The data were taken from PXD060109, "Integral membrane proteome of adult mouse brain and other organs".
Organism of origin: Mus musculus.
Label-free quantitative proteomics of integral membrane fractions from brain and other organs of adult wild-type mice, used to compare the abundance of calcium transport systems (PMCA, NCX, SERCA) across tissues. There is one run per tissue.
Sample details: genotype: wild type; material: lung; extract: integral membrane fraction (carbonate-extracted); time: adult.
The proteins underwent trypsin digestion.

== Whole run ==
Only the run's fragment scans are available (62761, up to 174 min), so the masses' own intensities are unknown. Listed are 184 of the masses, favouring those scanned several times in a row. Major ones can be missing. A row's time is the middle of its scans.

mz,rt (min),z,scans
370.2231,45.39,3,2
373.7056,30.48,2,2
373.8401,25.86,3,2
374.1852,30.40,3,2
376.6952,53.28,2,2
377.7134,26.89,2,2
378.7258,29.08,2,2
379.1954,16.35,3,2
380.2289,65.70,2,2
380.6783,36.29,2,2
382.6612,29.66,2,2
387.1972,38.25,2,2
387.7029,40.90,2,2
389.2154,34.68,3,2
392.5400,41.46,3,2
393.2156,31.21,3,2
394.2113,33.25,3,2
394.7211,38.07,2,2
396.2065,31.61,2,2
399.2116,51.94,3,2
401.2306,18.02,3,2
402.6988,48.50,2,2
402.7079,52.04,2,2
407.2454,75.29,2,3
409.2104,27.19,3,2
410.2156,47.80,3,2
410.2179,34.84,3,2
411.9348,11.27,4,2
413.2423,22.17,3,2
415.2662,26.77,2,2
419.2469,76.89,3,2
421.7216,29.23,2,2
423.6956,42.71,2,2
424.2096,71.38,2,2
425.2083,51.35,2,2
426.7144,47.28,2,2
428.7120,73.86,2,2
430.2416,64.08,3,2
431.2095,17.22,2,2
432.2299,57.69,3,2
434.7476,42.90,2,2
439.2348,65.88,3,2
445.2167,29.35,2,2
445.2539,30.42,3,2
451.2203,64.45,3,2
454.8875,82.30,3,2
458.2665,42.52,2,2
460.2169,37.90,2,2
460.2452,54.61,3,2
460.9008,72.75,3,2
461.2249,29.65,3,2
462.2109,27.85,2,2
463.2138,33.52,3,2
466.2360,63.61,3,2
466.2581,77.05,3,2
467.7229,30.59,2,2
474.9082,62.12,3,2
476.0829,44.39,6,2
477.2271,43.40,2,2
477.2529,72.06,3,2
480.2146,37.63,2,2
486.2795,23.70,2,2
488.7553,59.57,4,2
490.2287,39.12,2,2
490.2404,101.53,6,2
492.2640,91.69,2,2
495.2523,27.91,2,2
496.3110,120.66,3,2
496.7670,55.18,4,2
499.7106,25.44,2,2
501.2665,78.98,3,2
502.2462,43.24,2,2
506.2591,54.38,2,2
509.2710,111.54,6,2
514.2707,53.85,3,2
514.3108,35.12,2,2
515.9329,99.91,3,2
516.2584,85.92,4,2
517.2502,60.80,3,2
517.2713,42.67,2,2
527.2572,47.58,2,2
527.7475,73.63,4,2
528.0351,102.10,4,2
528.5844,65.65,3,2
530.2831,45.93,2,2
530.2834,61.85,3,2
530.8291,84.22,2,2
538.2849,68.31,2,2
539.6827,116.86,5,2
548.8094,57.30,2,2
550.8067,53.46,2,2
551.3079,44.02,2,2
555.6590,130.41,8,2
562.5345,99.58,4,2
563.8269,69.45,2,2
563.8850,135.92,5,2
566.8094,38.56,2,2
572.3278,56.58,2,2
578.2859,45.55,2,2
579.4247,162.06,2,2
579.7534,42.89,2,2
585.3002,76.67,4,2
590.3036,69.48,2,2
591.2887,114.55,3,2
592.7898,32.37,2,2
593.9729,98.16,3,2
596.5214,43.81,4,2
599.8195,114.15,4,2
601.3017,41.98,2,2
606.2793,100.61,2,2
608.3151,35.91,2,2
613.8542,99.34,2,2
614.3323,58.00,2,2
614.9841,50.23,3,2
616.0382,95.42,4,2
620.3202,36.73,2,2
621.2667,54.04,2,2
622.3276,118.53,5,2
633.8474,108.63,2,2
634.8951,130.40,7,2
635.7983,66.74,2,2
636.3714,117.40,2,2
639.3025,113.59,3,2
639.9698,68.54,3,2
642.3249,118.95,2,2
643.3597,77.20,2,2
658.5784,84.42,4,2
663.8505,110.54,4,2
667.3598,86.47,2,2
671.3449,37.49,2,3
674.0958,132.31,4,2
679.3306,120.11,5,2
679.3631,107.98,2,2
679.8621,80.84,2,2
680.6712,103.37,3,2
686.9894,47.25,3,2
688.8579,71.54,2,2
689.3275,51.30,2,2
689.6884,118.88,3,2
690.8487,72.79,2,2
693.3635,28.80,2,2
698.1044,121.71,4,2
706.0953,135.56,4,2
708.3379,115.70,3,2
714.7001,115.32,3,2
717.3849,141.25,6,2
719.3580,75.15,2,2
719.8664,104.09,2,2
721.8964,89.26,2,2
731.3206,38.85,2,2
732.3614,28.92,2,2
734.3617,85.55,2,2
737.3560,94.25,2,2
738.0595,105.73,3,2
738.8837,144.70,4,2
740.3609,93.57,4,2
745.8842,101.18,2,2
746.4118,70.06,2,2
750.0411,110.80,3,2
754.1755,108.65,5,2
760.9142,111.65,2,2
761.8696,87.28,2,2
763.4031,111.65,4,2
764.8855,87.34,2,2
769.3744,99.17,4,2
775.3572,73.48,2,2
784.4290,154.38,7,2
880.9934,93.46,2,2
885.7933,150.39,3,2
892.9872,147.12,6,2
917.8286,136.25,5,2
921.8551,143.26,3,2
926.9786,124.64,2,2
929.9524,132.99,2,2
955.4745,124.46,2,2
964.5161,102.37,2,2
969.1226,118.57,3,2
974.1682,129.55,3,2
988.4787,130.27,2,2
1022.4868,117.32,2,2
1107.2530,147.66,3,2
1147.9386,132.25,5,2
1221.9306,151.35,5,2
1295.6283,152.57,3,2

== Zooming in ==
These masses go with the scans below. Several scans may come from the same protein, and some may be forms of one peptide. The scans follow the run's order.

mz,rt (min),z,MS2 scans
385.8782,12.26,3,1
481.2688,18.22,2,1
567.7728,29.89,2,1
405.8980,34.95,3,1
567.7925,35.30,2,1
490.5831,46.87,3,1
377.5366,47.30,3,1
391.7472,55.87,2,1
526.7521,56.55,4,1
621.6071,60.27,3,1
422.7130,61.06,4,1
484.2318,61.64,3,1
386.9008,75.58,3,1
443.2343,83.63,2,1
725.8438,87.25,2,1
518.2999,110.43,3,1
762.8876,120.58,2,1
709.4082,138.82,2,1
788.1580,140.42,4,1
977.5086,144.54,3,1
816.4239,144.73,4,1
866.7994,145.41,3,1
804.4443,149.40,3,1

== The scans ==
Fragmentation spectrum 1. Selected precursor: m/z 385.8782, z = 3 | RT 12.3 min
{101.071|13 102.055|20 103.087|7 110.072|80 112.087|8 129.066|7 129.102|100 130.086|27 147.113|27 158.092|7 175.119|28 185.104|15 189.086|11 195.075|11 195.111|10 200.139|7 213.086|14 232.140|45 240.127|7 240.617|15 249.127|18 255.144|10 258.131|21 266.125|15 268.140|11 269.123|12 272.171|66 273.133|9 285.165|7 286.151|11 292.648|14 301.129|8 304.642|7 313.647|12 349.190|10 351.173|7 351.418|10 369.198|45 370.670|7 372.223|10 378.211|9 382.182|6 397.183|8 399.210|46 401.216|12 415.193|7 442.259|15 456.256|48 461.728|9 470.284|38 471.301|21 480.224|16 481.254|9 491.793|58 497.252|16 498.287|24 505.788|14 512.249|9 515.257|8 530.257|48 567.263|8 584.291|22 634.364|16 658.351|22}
Labelled peaks: y1 = 175.119; y2 = 272.171; y3 = 401.216; y4 = 530.257; y5 = 658.351; b2 = 285.165; b3 = 399.210; b6²⁺ = 378.211; y1-NH3 = 158.092; y2-NH3 = 255.144; y4-H2O = 512.249; b2-NH3 = 268.140; b3-NH3 = 382.182; b4-NH3 = 481.254; Q immonium = 101.071; E immonium = 102.055; R-NH3 immonium = 112.087
Proposed peptide: RQNVKEEPR
Estimated confidence: 99%

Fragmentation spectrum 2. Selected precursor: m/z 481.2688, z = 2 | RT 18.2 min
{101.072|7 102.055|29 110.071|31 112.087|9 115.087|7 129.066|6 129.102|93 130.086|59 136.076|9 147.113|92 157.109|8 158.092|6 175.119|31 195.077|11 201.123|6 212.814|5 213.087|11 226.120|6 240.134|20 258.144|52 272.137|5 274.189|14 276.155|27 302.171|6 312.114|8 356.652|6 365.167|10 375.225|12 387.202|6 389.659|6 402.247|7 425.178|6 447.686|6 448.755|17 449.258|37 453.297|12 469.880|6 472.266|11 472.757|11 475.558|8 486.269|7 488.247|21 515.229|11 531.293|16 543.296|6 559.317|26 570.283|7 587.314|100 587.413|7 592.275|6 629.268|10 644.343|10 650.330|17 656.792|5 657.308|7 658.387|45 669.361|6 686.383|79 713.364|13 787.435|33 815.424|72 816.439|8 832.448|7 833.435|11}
Labelled peaks: y1 = 147.113; y2 = 276.155; y3 = 375.225; b3 = 387.202; b4 = 488.247; b5 = 587.314; b6 = 686.383; b7 = 815.424; y1-H2O = 129.102; y1-NH3 = 130.086; y2-H2O = 258.144; b5-NH3 = 570.283; b6-NH3 = 669.361; a5 = 559.317; a6 = 658.387; a7 = 787.435; precursor-H2O²⁺ = 472.266; precursor-NH3²⁺ = 472.757; int TV = 201.123; E immonium = 102.055; R-NH3 immonium = 112.087
Proposed peptide: RTETVVEK
Estimated confidence: 99%

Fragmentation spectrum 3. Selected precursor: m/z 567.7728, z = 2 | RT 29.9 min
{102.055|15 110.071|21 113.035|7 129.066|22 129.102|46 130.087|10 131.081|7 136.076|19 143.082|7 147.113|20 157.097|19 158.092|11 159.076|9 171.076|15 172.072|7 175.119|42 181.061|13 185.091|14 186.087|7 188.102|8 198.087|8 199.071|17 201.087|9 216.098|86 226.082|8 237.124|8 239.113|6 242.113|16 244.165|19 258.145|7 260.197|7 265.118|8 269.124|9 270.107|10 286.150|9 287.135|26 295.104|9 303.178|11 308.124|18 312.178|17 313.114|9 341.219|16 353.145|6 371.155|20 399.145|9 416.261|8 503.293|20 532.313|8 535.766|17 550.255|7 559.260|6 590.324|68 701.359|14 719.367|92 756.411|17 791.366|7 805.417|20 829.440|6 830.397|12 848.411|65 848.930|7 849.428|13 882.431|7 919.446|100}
Labelled peaks: y1 = 175.119; y2 = 303.178; y3 = 416.261; y4 = 503.293; y5 = 590.324; y6 = 719.367; y7 = 848.411; y8 = 919.446; b2 = 216.098; b3 = 287.135; y1-NH3 = 158.092; y2-NH3 = 286.150; y6-H2O = 701.359; y7-H2O = 830.397; b2-H2O = 198.087; b2-NH3 = 199.071; b3-H2O = 269.124; b3-NH3 = 270.107; a2 = 188.102; precursor-NH3²⁺ = 559.260; int NA = 186.087; int AE = 201.087; E immonium = 102.055
Proposed peptide: TNAEESSLQR
Estimated confidence: 99%

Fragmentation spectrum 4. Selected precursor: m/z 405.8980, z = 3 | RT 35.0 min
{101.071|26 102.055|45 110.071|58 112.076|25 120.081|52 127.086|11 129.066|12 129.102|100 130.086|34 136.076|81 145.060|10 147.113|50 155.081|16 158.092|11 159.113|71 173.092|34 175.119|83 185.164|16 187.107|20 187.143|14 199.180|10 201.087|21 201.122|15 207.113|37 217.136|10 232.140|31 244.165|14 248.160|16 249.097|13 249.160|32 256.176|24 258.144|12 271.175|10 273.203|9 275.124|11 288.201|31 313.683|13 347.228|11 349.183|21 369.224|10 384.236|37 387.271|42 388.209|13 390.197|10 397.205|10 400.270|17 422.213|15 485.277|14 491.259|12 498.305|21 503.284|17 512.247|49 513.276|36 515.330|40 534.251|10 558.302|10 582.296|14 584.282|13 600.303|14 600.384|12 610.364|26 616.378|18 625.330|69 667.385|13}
Labelled peaks: y1 = 175.119; y2 = 288.201; y3 = 387.271; y4 = 515.330; y5 = 616.378; b2 = 256.176; b3 = 384.236; b4 = 513.276; b5 = 600.303; y1-NH3 = 158.092; y2-NH3 = 271.175; y4-NH3 = 498.305; b2-NH3²⁺ = 120.081; b5-H2O = 582.296; Q immonium = 101.071; E immonium = 102.055
Proposed peptide: RVQESTQVLR
Estimated confidence: 99%

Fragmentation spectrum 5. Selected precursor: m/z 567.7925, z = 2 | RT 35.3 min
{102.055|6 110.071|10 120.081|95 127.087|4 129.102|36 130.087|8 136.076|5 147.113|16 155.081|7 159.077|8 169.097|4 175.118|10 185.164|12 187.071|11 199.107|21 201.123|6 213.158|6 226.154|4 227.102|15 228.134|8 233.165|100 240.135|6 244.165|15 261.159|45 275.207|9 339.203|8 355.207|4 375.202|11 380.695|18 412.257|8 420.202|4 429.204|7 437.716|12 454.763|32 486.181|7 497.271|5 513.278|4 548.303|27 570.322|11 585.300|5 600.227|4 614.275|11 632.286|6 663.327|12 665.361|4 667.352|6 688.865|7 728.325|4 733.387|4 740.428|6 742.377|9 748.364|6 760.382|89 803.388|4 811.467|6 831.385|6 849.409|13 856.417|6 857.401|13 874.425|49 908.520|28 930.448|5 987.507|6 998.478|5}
Labelled peaks: y1 = 147.113; y2 = 275.207; y5 = 548.303; y6 = 663.327; y7 = 760.382; y7²⁺ = 380.695; y8 = 874.425; y8²⁺ = 437.716; y9 = 987.507; b2 = 261.159; b3 = 375.202; y1-H2O = 129.102; y1-NH3 = 130.087; y7-H2O = 742.377; y8-H2O = 856.417; y8-NH3 = 857.401; y8-NH3²⁺ = 429.204; a2 = 233.165; int LN = 228.134; int PDGSE = 486.181; int PDGSEK = 614.275; E immonium = 102.055; F immonium = 120.081
Proposed peptide: FLNPDGSEKK
Estimated confidence: 99%

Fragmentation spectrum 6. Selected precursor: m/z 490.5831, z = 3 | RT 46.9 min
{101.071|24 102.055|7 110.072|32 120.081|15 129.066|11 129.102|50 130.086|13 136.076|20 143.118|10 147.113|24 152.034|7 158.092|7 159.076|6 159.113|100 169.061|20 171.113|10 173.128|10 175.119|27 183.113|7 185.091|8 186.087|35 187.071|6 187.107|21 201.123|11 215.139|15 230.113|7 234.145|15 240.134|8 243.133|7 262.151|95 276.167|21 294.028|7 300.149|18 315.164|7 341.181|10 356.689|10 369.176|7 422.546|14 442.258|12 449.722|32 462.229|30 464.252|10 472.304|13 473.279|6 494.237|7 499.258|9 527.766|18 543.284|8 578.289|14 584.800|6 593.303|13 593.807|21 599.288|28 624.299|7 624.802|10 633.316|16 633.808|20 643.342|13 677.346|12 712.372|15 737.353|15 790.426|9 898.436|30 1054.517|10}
Labelled peaks: y1 = 175.119; y2 = 276.167; y4 = 462.229; y5 = 599.288; y5²⁺ = 300.149; y6 = 712.372; y6²⁺ = 356.689; y8 = 898.436; y8²⁺ = 449.722; y9²⁺ = 499.258; y10 = 1054.517; y10²⁺ = 527.766; y11²⁺ = 578.289; b2 = 187.107; b3 = 315.164; y1-NH3 = 158.092; y12-H2O²⁺ = 633.316; y12-NH3²⁺ = 633.808; a2 = 159.113; int TG = 159.076; int GE-H2O = 169.061; int GE = 187.071; int EL-CO = 215.139; int QT = 230.113; int EL = 243.133; Q immonium = 101.071; E immonium = 102.055; H immonium = 110.072
Proposed peptide: SVQTGVGELHGETR
Estimated confidence: 99%

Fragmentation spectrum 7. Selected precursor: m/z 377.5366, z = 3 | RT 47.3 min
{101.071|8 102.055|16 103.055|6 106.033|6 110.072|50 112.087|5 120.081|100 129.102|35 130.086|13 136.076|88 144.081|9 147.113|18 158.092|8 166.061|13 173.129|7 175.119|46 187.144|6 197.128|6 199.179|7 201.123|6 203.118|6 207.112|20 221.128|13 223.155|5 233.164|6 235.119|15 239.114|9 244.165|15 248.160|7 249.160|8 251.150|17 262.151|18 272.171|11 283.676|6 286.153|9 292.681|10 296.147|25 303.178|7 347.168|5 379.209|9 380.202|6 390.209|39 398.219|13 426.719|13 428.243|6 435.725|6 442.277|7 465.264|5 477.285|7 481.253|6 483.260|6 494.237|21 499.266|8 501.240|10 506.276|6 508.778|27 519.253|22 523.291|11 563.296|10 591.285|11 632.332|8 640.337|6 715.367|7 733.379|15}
Labelled peaks: y1 = 175.119; y2 = 303.178; y3 = 390.209; y4 = 519.253; y5 = 632.332; y6 = 733.379; y7²⁺ = 435.725; b3 = 398.219; b4 = 499.266; y1-NH3 = 158.092; y2-NH3 = 286.153; y4-H2O = 501.240; y6-H2O = 715.367; y7-H2O²⁺ = 426.719; y8-H2O²⁺ = 483.260; b4-H2O = 481.253; a2 = 233.164; int IH-CO = 223.155; int HT = 239.114; int IH = 251.150; Q immonium = 101.071; E immonium = 102.055; H immonium = 110.072; R-NH3 immonium = 112.087; F immonium = 120.081
Proposed peptide: FIHTLESQR
Estimated confidence: 99%

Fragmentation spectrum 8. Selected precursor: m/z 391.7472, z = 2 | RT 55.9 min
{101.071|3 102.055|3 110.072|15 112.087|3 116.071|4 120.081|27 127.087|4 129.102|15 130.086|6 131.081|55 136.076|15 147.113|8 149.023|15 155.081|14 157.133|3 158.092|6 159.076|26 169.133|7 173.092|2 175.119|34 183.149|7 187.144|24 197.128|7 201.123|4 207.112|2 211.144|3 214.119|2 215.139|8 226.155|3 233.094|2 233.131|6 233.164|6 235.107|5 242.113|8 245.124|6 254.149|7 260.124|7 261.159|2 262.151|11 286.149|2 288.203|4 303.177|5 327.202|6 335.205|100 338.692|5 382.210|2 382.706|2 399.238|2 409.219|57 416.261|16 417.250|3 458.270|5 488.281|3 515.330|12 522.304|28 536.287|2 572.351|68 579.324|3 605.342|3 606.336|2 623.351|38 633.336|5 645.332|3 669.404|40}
Labelled peaks: y1 = 175.119; y2 = 303.177; y3 = 416.261; y4 = 515.330; y5 = 572.351; y6 = 669.404; y6²⁺ = 335.205; b2 = 211.144; y1-NH3 = 158.092; y2-NH3 = 286.149; y3-NH3 = 399.238; a2 = 183.149; int PGV = 254.149; Q immonium = 101.071; R-NH3 immonium = 112.087
Proposed peptide: IPGVLQR
Estimated confidence: 99%

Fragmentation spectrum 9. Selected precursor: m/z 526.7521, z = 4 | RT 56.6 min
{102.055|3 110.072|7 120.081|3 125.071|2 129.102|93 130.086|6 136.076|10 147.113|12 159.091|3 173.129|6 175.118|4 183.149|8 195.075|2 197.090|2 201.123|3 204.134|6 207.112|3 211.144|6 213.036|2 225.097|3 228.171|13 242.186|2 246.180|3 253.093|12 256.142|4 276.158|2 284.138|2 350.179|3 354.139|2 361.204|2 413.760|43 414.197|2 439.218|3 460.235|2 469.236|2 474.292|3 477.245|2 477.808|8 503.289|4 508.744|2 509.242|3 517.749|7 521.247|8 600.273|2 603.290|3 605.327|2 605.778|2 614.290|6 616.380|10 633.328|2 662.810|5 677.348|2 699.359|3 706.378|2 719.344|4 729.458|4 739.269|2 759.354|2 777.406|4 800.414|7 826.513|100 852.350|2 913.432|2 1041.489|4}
Labelled peaks: y1 = 147.113; y2 = 204.134; y4 = 477.245; y6 = 719.344; y8 = 913.432; y10 = 1041.489; y10²⁺ = 521.247; y11²⁺ = 614.290; y12²⁺ = 662.810; b2 = 242.186; b5 = 633.328; b7²⁺ = 439.218; y1-H2O = 129.102; y1-NH3 = 130.086; y11-NH3²⁺ = 605.778; H immonium = 110.072; Y immonium = 136.076; W immonium = 159.091
Proposed peptide: LKNYNM[+15.9949]PWGAGHNQC[+57.0215]LGK
Estimated confidence: 99%

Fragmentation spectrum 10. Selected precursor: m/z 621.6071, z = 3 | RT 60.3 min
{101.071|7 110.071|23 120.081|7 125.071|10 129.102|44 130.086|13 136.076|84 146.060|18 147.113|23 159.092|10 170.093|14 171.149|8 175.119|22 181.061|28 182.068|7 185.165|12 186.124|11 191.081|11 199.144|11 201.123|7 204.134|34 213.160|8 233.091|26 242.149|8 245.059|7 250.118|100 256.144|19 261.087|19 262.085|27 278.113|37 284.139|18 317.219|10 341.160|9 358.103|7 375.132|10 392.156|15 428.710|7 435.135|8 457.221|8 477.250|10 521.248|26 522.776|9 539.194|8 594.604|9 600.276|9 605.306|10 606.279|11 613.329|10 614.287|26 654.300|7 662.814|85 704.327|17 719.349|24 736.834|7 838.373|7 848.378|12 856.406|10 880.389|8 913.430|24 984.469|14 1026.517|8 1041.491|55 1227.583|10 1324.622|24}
Compared with scan 9, this peptide measures about 241.18 Da lighter. Recurring here: scan 9's y2, y4, y6, y8, y10, y10²⁺, y11²⁺ and y12²⁺. Moved by the same mass: that scan's b5 to 392.156 (b3 here).
Labelled peaks: y1 = 147.113; y2 = 204.134; y3 = 317.219; y4 = 477.250; y5 = 605.306; y6 = 719.349; y7 = 856.406; y7²⁺ = 428.710; y8 = 913.430; y8²⁺ = 457.221; y9 = 984.469; y10 = 1041.491; y10²⁺ = 521.248; y11 = 1227.583; y11²⁺ = 614.287; y12 = 1324.622; y12²⁺ = 662.814; b2 = 278.113; b3 = 392.156; b4 = 539.194; y1-H2O = 129.102; y1-NH3 = 130.086; y2-H2O = 186.124; y12-NH3²⁺ = 654.300; b2-NH3 = 261.087; b3-NH3 = 375.132; a2 = 250.118; precursor-CH4SO³⁺ = 600.276; int PW-CO = 256.144; int NM[+15.9949] = 262.085; int PW = 284.139; int PWG = 341.160; int PWGAGH = 606.279; Q immonium = 101.071; H immonium = 110.071; Y immonium = 136.076; W immonium = 159.092
Proposed peptide: NYNM[+15.9949]PWGAGHNQC[+57.0215]LGK
Estimated confidence: 99%

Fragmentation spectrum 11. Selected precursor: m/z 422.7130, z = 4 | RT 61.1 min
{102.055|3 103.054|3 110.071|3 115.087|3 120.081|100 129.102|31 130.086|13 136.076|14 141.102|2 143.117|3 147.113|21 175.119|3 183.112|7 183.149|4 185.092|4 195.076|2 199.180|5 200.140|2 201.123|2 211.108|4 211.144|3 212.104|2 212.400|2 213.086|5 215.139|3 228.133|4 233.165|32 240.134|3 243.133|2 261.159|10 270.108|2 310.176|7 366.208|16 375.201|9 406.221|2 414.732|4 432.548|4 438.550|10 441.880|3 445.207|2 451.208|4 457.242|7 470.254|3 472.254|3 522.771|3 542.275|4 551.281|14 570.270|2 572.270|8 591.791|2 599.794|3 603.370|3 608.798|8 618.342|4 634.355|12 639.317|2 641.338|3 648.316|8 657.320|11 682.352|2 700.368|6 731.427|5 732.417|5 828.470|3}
Relative to scan 5, the neutral mass is about 553.25 Da heavier. Recurring here: scan 5's b2, b3 and y1. Shifted by that mass, divided by the ion's charge: scan 5's y7²⁺ to 657.320 (y11²⁺ here).
Labelled peaks: y1 = 147.113; y2 = 310.176; y3 = 457.242; y4 = 572.270; y5 = 700.368; y6²⁺ = 414.732; y8²⁺ = 522.771; y9²⁺ = 551.281; y10²⁺ = 608.798; y11²⁺ = 657.320; y11³⁺ = 438.550; b2 = 261.159; b3 = 375.201; b4 = 472.254; y1-H2O = 129.102; y1-NH3 = 130.086; y5-H2O = 682.352; y6-NH3²⁺ = 406.221; y7-H2O²⁺ = 470.254; y9-H2O²⁺ = 542.275; y10-H2O²⁺ = 599.794; y11-H2O²⁺ = 648.316; a2 = 233.165; int PD-CO = 185.092; int LN-CO = 200.140; int NP = 212.104; int PD = 213.086; int LN = 228.133; int PDG = 270.108; E immonium = 102.055; F immonium = 120.081; Y immonium = 136.076
Proposed peptide: FLNPDGSEKKDFYK
Estimated confidence: 99%

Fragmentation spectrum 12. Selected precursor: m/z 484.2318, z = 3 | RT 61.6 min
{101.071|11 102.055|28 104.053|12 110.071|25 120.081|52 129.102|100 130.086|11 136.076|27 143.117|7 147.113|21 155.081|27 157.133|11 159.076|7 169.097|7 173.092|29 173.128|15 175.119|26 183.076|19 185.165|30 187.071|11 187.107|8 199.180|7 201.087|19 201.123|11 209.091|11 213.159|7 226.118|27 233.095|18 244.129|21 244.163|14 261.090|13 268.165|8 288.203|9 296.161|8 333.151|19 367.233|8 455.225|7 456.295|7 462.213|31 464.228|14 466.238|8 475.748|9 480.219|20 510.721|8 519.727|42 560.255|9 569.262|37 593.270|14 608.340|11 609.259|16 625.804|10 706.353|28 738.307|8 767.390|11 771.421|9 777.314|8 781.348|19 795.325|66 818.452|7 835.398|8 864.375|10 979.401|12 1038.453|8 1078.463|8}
Labelled peaks: y1 = 175.119; y4 = 466.238; y8²⁺ = 462.213; y9 = 1038.453; y9²⁺ = 519.727; y10²⁺ = 569.262; y11²⁺ = 625.804; b2 = 201.087; y9-H2O²⁺ = 510.721; y10-H2O²⁺ = 560.255; b2-H2O = 183.076; b3-H2O = 296.161; a1 = 102.055; a2 = 173.092; Q immonium = 101.071; F immonium = 120.081
Proposed peptide: EALVDQAEEFSGR
Estimated confidence: 99%

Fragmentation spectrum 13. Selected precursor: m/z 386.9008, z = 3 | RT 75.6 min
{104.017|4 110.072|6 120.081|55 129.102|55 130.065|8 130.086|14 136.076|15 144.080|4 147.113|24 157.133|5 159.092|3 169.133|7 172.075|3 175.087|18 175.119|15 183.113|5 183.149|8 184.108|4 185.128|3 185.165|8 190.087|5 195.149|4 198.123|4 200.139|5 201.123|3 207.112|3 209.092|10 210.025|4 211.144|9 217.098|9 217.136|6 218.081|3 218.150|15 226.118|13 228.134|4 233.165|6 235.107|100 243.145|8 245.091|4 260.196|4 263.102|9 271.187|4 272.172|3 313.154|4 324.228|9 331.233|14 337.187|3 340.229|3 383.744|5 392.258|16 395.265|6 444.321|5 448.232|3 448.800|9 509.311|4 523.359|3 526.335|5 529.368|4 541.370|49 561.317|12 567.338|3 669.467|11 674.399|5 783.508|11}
Labelled peaks: y1 = 147.113; y2 = 218.150; y3 = 331.233; y4 = 444.321; y5 = 541.370; y5²⁺ = 271.187; y6 = 669.467; y7 = 783.508; y7²⁺ = 392.258; y8²⁺ = 448.800; b2 = 263.102; y1-H2O = 129.102; y1-NH3 = 130.086; y2-H2O = 200.139; y2-NH3 = 201.123; y7-NH3²⁺ = 383.744; b2-H2O = 245.091; a2 = 235.107; int LA-CO = 157.133; int PI-CO = 183.149; int LA = 185.128; int PI = 211.144; int IN = 228.134; int NK = 243.145; int PIL = 324.228; int PILA = 395.265; F immonium = 120.081
Proposed peptide: DFINKPILAK
Estimated confidence: 99%

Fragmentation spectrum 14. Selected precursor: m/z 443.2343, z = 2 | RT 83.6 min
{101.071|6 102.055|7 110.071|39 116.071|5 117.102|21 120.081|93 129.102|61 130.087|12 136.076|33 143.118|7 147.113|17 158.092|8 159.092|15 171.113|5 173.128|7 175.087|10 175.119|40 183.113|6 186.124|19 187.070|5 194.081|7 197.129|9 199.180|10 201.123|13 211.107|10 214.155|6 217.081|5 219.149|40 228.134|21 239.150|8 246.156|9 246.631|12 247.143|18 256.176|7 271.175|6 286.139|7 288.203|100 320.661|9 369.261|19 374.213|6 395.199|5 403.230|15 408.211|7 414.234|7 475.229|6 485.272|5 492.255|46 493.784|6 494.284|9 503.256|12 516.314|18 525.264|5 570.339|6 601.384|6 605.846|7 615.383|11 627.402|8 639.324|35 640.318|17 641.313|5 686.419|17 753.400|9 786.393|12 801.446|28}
Labelled peaks: y1 = 175.119; y3 = 395.199; y4 = 492.255; y4²⁺ = 246.631; y5 = 639.324; y6 = 786.393; b2 = 247.143; y1-NH3 = 158.092; y4-NH3 = 475.229; a2 = 219.149; F immonium = 120.081; Y immonium = 136.076
Proposed peptide: VFFPGYR
Estimated confidence: 99%
Probable co-eluting peptide: VQLGKDAVLDLR, 3+, precursor 442.93. Ions: b2 = 228.134; y2 = 288.203; y3 = 403.230; y4 = 516.314; y5 = 615.383; y6 = 686.419; y7 = 801.446

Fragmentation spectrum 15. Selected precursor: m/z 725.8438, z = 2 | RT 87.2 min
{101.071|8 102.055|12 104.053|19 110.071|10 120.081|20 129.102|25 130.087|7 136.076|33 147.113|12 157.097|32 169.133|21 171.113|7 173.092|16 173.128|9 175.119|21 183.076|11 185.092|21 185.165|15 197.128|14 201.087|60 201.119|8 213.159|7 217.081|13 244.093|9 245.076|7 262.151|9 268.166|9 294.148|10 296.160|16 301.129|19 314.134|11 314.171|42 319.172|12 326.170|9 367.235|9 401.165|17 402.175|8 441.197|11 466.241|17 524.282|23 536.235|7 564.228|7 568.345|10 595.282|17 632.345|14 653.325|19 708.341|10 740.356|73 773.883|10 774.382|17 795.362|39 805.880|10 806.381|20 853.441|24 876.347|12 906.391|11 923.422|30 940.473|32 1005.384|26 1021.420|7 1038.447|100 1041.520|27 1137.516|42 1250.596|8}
The same neutral mass as scan 12, in a different charge state, but 26 min later. The peaks in common include that scan's b2, y1, y4 and y9.
Labelled peaks: y1 = 175.119; y3 = 319.172; y4 = 466.241; y5 = 595.282; y7 = 795.362; y8 = 923.422; y9 = 1038.447; y10 = 1137.516; y11 = 1250.596; b2 = 201.087; b3 = 314.171; y8-NH3 = 906.391; y9-NH3 = 1021.420; b2-H2O = 183.076; b3-H2O = 296.160; a1 = 102.055; a2 = 173.092; Q immonium = 101.071; F immonium = 120.081
Proposed peptide: EALVDQAEEFSGR
Estimated confidence: 99%

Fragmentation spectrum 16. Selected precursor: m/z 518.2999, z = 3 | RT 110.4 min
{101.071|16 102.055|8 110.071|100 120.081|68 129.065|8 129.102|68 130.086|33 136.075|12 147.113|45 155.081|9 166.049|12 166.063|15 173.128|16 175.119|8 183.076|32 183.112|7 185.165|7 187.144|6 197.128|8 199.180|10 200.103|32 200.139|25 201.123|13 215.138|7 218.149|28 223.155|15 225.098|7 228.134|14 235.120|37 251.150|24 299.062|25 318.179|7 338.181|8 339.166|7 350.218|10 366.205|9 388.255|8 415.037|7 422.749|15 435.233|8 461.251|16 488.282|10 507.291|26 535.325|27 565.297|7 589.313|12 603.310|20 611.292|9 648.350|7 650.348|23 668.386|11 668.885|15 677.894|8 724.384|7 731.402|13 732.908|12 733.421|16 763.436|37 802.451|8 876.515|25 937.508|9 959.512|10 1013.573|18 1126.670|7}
Labelled peaks: y1 = 147.113; y2 = 218.149; y4 = 388.255; y5 = 535.325; y6 = 650.348; y7 = 763.436; y8 = 876.515; y9 = 1013.573; y9²⁺ = 507.291; y10 = 1126.670; b2 = 200.103; b12²⁺ = 668.386; y1-H2O = 129.102; y1-NH3 = 130.086; y2-H2O = 200.139; y2-NH3 = 201.123; y12-NH3²⁺ = 668.885; y13-NH3²⁺ = 732.908; b2-NH3 = 183.076; b11-NH3²⁺ = 603.310; int IH-CO = 223.155; int QV = 228.134; int IH = 251.150; int FGL = 318.179; int VIH = 350.218; Q immonium = 101.071; H immonium = 110.071; F immonium = 120.081
Proposed peptide: AQQVIHIIDFGLAK
Estimated confidence: 99%

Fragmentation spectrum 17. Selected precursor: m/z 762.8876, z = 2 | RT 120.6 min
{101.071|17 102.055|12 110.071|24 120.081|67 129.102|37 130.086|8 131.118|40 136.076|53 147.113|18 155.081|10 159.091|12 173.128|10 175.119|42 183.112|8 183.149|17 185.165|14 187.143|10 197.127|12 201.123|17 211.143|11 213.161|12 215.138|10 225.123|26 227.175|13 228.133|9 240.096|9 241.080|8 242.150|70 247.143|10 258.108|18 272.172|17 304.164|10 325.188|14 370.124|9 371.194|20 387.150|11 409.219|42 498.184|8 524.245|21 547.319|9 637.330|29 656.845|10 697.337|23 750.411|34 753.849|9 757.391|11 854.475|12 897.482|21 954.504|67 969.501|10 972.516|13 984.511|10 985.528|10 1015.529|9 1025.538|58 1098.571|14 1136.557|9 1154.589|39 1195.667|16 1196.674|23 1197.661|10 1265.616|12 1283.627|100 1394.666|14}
Labelled peaks: y1 = 175.119; y3 = 409.219; y4 = 524.245; y5 = 637.330; y6 = 750.411; y7 = 897.482; y8 = 954.504; y9 = 1025.538; y10 = 1154.589; y11 = 1283.627; b2 = 242.150; b3 = 371.194; y11-H2O = 1265.616; y12-NH3 = 1394.666; y12-H2O²⁺ = 697.337; b2-NH3 = 225.123; b9-NH3 = 984.511; int LI = 227.175; int QE-H2O = 240.096; int QE = 258.108; int QEE = 387.150; Q immonium = 101.071; E immonium = 102.055; F immonium = 120.081
Proposed peptide: IQEEAGFLIDSFR
Estimated confidence: 99%

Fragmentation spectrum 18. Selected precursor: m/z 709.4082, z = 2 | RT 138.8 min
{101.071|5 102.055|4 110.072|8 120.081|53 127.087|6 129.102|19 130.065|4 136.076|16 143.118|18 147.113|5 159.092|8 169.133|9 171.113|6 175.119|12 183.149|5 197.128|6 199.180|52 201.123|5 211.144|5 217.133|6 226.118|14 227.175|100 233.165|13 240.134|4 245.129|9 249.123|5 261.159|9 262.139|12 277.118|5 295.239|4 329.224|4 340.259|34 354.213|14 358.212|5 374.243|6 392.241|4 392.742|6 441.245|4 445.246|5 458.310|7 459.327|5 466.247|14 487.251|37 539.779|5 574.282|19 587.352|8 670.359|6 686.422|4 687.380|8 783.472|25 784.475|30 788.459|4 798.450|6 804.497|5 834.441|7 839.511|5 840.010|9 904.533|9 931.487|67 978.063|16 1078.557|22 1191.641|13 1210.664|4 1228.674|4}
Labelled peaks: y2 = 262.139; y4 = 487.251; y5 = 574.282; y7 = 834.441; y8 = 931.487; y8²⁺ = 466.247; y9 = 1078.557; y9²⁺ = 539.779; y10 = 1191.641; b2 = 227.175; b3 = 340.259; a2 = 199.180; int LS = 201.123; int FP-CO = 217.133; int PQ = 226.118; int LF-CO = 233.165; int FP = 245.129; int LF = 261.159; int PQK = 354.213; int LFP = 358.212; int LLF = 374.243; int SPQK = 441.245; int PFLS = 445.246; int PFLSPQ = 670.359; Q immonium = 101.071; F immonium = 120.081
Proposed peptide: LLLFPFLSPQKD
Estimated confidence: 99%

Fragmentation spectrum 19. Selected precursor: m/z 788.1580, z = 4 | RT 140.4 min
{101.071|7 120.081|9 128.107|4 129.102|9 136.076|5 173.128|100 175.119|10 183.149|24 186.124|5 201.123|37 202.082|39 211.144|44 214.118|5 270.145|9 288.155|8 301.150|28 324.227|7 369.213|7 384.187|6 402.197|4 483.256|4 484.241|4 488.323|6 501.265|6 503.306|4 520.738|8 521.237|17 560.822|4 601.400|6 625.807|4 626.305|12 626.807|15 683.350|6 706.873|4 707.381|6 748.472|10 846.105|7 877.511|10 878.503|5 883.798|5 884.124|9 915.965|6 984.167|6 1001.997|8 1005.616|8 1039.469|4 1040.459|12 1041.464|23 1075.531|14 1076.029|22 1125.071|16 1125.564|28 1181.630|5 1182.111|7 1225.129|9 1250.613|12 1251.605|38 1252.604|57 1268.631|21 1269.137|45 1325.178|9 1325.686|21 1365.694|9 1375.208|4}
Labelled peaks: y1 = 175.119; y4 = 488.323; y5 = 601.400; y6 = 748.472; y7 = 877.511; y8 = 1005.616; y8²⁺ = 503.306; y9²⁺ = 560.822; y11²⁺ = 706.873; y14²⁺ = 915.965; y16²⁺ = 1001.997; y17²⁺ = 1075.531; y18²⁺ = 1125.071; y20²⁺ = 1225.129; y21²⁺ = 1268.631; y21³⁺ = 846.105; y22²⁺ = 1325.178; y22³⁺ = 883.798; b2 = 201.123; b3 = 288.155; b4 = 402.197; b5 = 501.265; y23-H2O²⁺ = 1365.694; b3-H2O = 270.145; b4-H2O = 384.187; b5-H2O = 483.256; b5-NH3 = 484.241; a2 = 173.128; int NV-CO = 186.124; int SN = 202.082; int NV = 214.118; int VSN = 301.150; F immonium = 120.081; Y immonium = 136.076; y11²⁺ M+1 = 707.381; y17²⁺ M+1 = 1076.029; y18²⁺ M+1 = 1125.564; y21²⁺ M+1 = 1269.137; y22²⁺ M+1 = 1325.686
Proposed peptide: TVSNVISSIVFGDRFDYEDKEFLSLLR
Estimated confidence: 99%

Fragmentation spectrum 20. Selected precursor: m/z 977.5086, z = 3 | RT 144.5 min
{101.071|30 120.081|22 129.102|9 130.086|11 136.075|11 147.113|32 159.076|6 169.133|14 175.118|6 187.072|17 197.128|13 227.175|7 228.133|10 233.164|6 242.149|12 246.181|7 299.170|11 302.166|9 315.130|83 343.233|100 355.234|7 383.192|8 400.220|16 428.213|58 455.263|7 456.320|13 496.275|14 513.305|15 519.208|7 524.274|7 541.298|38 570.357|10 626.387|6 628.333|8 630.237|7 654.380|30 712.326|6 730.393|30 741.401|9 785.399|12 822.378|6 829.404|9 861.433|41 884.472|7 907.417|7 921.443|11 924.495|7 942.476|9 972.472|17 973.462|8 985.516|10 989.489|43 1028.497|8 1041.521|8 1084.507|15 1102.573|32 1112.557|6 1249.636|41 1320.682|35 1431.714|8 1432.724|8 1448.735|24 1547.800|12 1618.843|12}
Labelled peaks: y1 = 147.113; y2 = 246.181; y3 = 343.233; y4 = 456.320; y5 = 570.357; y6 = 730.393; y7 = 861.433; y8 = 989.489; y9 = 1102.573; y10 = 1249.636; y11 = 1320.682; y12 = 1448.735; y13 = 1547.800; y14 = 1618.843; b2 = 187.072; b3 = 315.130; b4 = 428.213; b5 = 541.298; b6 = 654.380; b10 = 1041.521; b11 = 1112.557; y1-H2O = 129.102; y1-NH3 = 130.086; y8-NH3 = 972.472; y12-NH3 = 1431.714; b5-NH3 = 524.274; a2 = 159.076; a4 = 400.220; a5 = 513.305; a6 = 626.387; int PV-CO = 169.133; int PV = 197.128; int IL = 227.175; int VQ = 228.133; int QI = 242.149; int AVQ = 299.170; int QIL = 355.234; int MC[+57.0215]NL = 519.208; Q immonium = 101.071; F immonium = 120.081; y12-NH3 M+1 = 1432.724
Proposed peptide: GEQILLSDNAASLAVQAFLQMC[+57.0215]NLPVK
Estimated confidence: 99%

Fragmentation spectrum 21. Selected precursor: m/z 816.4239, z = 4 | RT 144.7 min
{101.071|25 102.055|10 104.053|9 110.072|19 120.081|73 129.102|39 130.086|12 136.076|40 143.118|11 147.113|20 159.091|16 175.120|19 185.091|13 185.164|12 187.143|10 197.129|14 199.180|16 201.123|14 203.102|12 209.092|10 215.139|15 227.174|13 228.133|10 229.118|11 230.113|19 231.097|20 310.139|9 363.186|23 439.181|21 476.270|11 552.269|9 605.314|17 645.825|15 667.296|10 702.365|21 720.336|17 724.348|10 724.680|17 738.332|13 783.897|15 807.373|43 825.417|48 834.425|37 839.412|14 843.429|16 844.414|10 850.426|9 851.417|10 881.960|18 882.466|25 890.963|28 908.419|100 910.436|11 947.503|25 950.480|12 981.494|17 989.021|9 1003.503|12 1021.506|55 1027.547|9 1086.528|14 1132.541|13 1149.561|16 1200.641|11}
Labelled peaks: y1 = 147.113; y3 = 363.186; y4 = 476.270; y5 = 605.314; y6 = 720.336; y7 = 807.373; y8 = 908.419; y9 = 1021.506; y10 = 1149.561; b15²⁺ = 843.429; y1-H2O = 129.102; y1-NH3 = 130.086; y9-H2O = 1003.503; y10-NH3 = 1132.541; b2-NH3 = 209.092; b3-NH3 = 310.139; b4-NH3 = 439.181; b5-NH3 = 552.269; b6-NH3 = 667.296; b7-NH3 = 738.332; b8-H2O = 850.426; b8-NH3 = 851.417; b9-NH3 = 950.480; b12-H2O²⁺ = 645.825; b13-H2O²⁺ = 702.365; b14-H2O²⁺ = 783.897; b15-H2O²⁺ = 834.425; b16-H2O²⁺ = 890.963; b17-H2O²⁺ = 947.503; a1 = 101.071; int TT-H2O = 185.091; int TI-CO = 187.143; int TI-H2O = 197.129; int IL-CO = 199.180; int LS = 201.123; int TT = 203.102; int TI = 215.139; int IL = 227.174; int LD = 229.118; int TQ = 230.113; int TE = 231.097; E immonium = 102.055; H immonium = 110.072; F immonium = 120.081; Y immonium = 136.076
Proposed peptide: QPTELDALVFGHLYTILTTQLTSDELSEK
Estimated confidence: 90%

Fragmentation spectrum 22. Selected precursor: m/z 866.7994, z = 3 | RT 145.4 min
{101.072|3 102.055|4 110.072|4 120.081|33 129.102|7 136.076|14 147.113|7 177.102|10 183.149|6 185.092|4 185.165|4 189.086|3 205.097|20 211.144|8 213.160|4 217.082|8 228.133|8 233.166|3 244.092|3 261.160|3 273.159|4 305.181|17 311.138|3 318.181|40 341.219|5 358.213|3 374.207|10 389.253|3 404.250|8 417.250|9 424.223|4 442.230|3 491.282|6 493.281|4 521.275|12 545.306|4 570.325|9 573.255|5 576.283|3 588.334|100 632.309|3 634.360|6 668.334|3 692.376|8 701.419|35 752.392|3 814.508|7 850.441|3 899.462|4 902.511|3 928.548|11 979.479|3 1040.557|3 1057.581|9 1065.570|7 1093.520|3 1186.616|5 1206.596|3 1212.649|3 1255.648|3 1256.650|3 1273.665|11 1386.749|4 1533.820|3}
Labelled peaks: y1 = 147.113; y3 = 305.181; y4 = 404.250; y5 = 491.282; y6 = 588.334; y7 = 701.419; y8 = 814.508; y9 = 928.548; y10 = 1057.581; y12 = 1273.665; y13 = 1386.749; y14 = 1533.820; b2 = 205.097; b3 = 318.181; b4 = 417.250; b5 = 545.306; b6 = 692.376; b8 = 902.511; b9 = 1065.570; b10 = 1212.649; y1-H2O = 129.102; y6-H2O = 570.325; y10-NH3 = 1040.557; y12-H2O = 1255.648; y12-NH3 = 1256.650; a2 = 177.102; a4 = 389.253; int PL-CO = 183.149; int PS = 185.092; int LV-CO = 185.165; int SE-CO = 189.086; int PL = 211.144; int LV = 213.160; int SE = 217.082; int VQ = 228.133; int FL-CO = 233.166; int EN = 244.092; int FL = 261.160; int YF = 311.138; int LVQ = 341.219; int FPL = 358.213; int PLY = 374.207; int LYF = 424.223; int PSVGT = 442.230; int FPLY = 521.275; int PLYFL = 634.360; Q immonium = 101.072; E immonium = 102.055; F immonium = 120.081; Y immonium = 136.076
Proposed peptide: GFLVQFPLYFLSEENLLPSVGTK
Estimated confidence: 99%

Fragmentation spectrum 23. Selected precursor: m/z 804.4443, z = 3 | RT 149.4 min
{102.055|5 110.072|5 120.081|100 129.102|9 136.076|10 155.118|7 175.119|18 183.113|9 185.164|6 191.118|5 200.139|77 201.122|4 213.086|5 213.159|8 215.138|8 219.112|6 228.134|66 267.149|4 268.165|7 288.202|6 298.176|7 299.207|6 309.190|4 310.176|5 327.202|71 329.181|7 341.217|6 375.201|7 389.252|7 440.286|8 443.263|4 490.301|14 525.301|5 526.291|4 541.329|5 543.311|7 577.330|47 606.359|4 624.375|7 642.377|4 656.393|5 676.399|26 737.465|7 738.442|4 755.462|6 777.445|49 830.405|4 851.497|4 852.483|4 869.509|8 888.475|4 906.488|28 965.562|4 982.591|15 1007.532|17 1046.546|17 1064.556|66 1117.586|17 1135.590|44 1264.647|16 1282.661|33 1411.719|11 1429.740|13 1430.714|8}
Labelled peaks: y1 = 175.119; y2 = 288.202; y3 = 389.252; y4 = 490.301; y5 = 577.330; y6 = 676.399; y7 = 777.445; y8 = 906.488; y9 = 1007.532; y10 = 1064.556; y11 = 1135.590; y12 = 1282.661; y13 = 1429.740; b2 = 228.134; b3 = 327.202; b4 = 440.286; b5 = 541.329; b6 = 642.377; b7 = 755.462; b8 = 869.509; b9 = 982.591; y8-H2O = 888.475; y10-H2O = 1046.546; y11-H2O = 1117.586; y12-H2O = 1264.647; y13-H2O = 1411.719; b3-H2O = 309.190; b3-NH3 = 310.176; b6-H2O = 624.375; b7-NH3 = 738.442; b8-H2O = 851.497; b8-NH3 = 852.483; b9-NH3 = 965.562; a2 = 200.139; a3 = 299.207; int TV-H2O = 183.113; int LV-CO = 185.164; int FA-CO = 191.118; int TV = 201.122; int LV = 213.159; int LT = 215.138; int FA = 219.112; int TLN = 329.181; int LNL = 341.217; int NLF = 375.201; E immonium = 102.055; F immonium = 120.081
Proposed peptide: NLVLTTLNLFFAGTETVSTTLR
Estimated confidence: 99%

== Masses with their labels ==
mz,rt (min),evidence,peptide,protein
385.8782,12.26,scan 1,RQNVKEEPR,Pld1
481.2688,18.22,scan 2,RTETVVEK,Plxnb1
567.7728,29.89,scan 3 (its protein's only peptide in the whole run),TNAEESSLQR,Dcun1d3 (rests on one peptide)
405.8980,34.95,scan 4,RVQESTQVLR,Fmnl2 (or a close relative)
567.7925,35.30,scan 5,FLNPDGSEKK,Ptgis
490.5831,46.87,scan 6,SVQTGVGELHGETR,Pld1
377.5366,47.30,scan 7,FIHTLESQR,Plxnb1
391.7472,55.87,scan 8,IPGVLQR,Hgsnat
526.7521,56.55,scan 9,LKNYNM[+15.9949]PWGAGHNQC[+57.0215]LGK,Ptgis
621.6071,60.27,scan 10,NYNM[+15.9949]PWGAGHNQC[+57.0215]LGK,Ptgis
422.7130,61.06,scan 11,FLNPDGSEKKDFYK,Ptgis
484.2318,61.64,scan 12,EALVDQAEEFSGR,Cyp2a4 (or a close relative)
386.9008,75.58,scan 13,DFINKPILAK,Pld1
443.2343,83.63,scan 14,VFFPGYR,Plxnb1
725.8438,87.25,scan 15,EALVDQAEEFSGR,Cyp2a4 (or a close relative)
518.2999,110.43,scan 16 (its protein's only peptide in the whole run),AQQVIHIIDFGLAK,Csnk1g3 (rests on one peptide)
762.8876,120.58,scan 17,IQEEAGFLIDSFR,Cyp2a4 (or a close relative)
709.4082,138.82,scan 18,LLLFPFLSPQKD,Ptgis
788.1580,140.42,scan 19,TVSNVISSIVFGDRFDYEDKEFLSLLR,Cyp2a4 (or a close relative)
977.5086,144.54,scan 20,GEQILLSDNAASLAVQAFLQMC[+57.0215]NLPVK,Mtx2
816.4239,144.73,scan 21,QPTELDALVFGHLYTILTTQLTSDELSEK,Mtx2
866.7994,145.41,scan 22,GFLVQFPLYFLSEENLLPSVGTK,Pld1
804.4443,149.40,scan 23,NLVLTTLNLFFAGTETVSTTLR,Cyp2a4 (or a close relative)

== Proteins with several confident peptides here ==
- Scans 1, 6, 13 and 22: 4 peptides of Phospholipase D1 (Pld1, Q9Z280). These scans cover residues 150-158, 629-642, 1018-1027 and 1042-1064 of its 1074 residues.
- Scans 2, 7 and 14: 3 peptides of Plexin-B1 (Plxnb1, Q8CJH3). These scans cover residues 1559-1565, 1603-1611 and 1662-1669 of its 2119 residues.
- Scans 5, 9, 10, 11 and 18: 5 peptides of Prostacyclin synthase (Ptgis, O35074). These scans cover residues 384-395, 410-423 and 428-445 of its 501 residues.
- Scans 12, 15, 17, 19 and 23: 4 peptides of Cytochrome P450 2A4 (Cyp2a4, P15392). These scans cover residues 89-101, 149-161, 177-203 and 290-311 of its 494 residues. Each could also come from a close relative.
- Scans 20 and 21: 2 peptides of Metaxin-2 (Mtx2, O88441). These scans cover residues 30-56 and 207-235 of its 263 residues.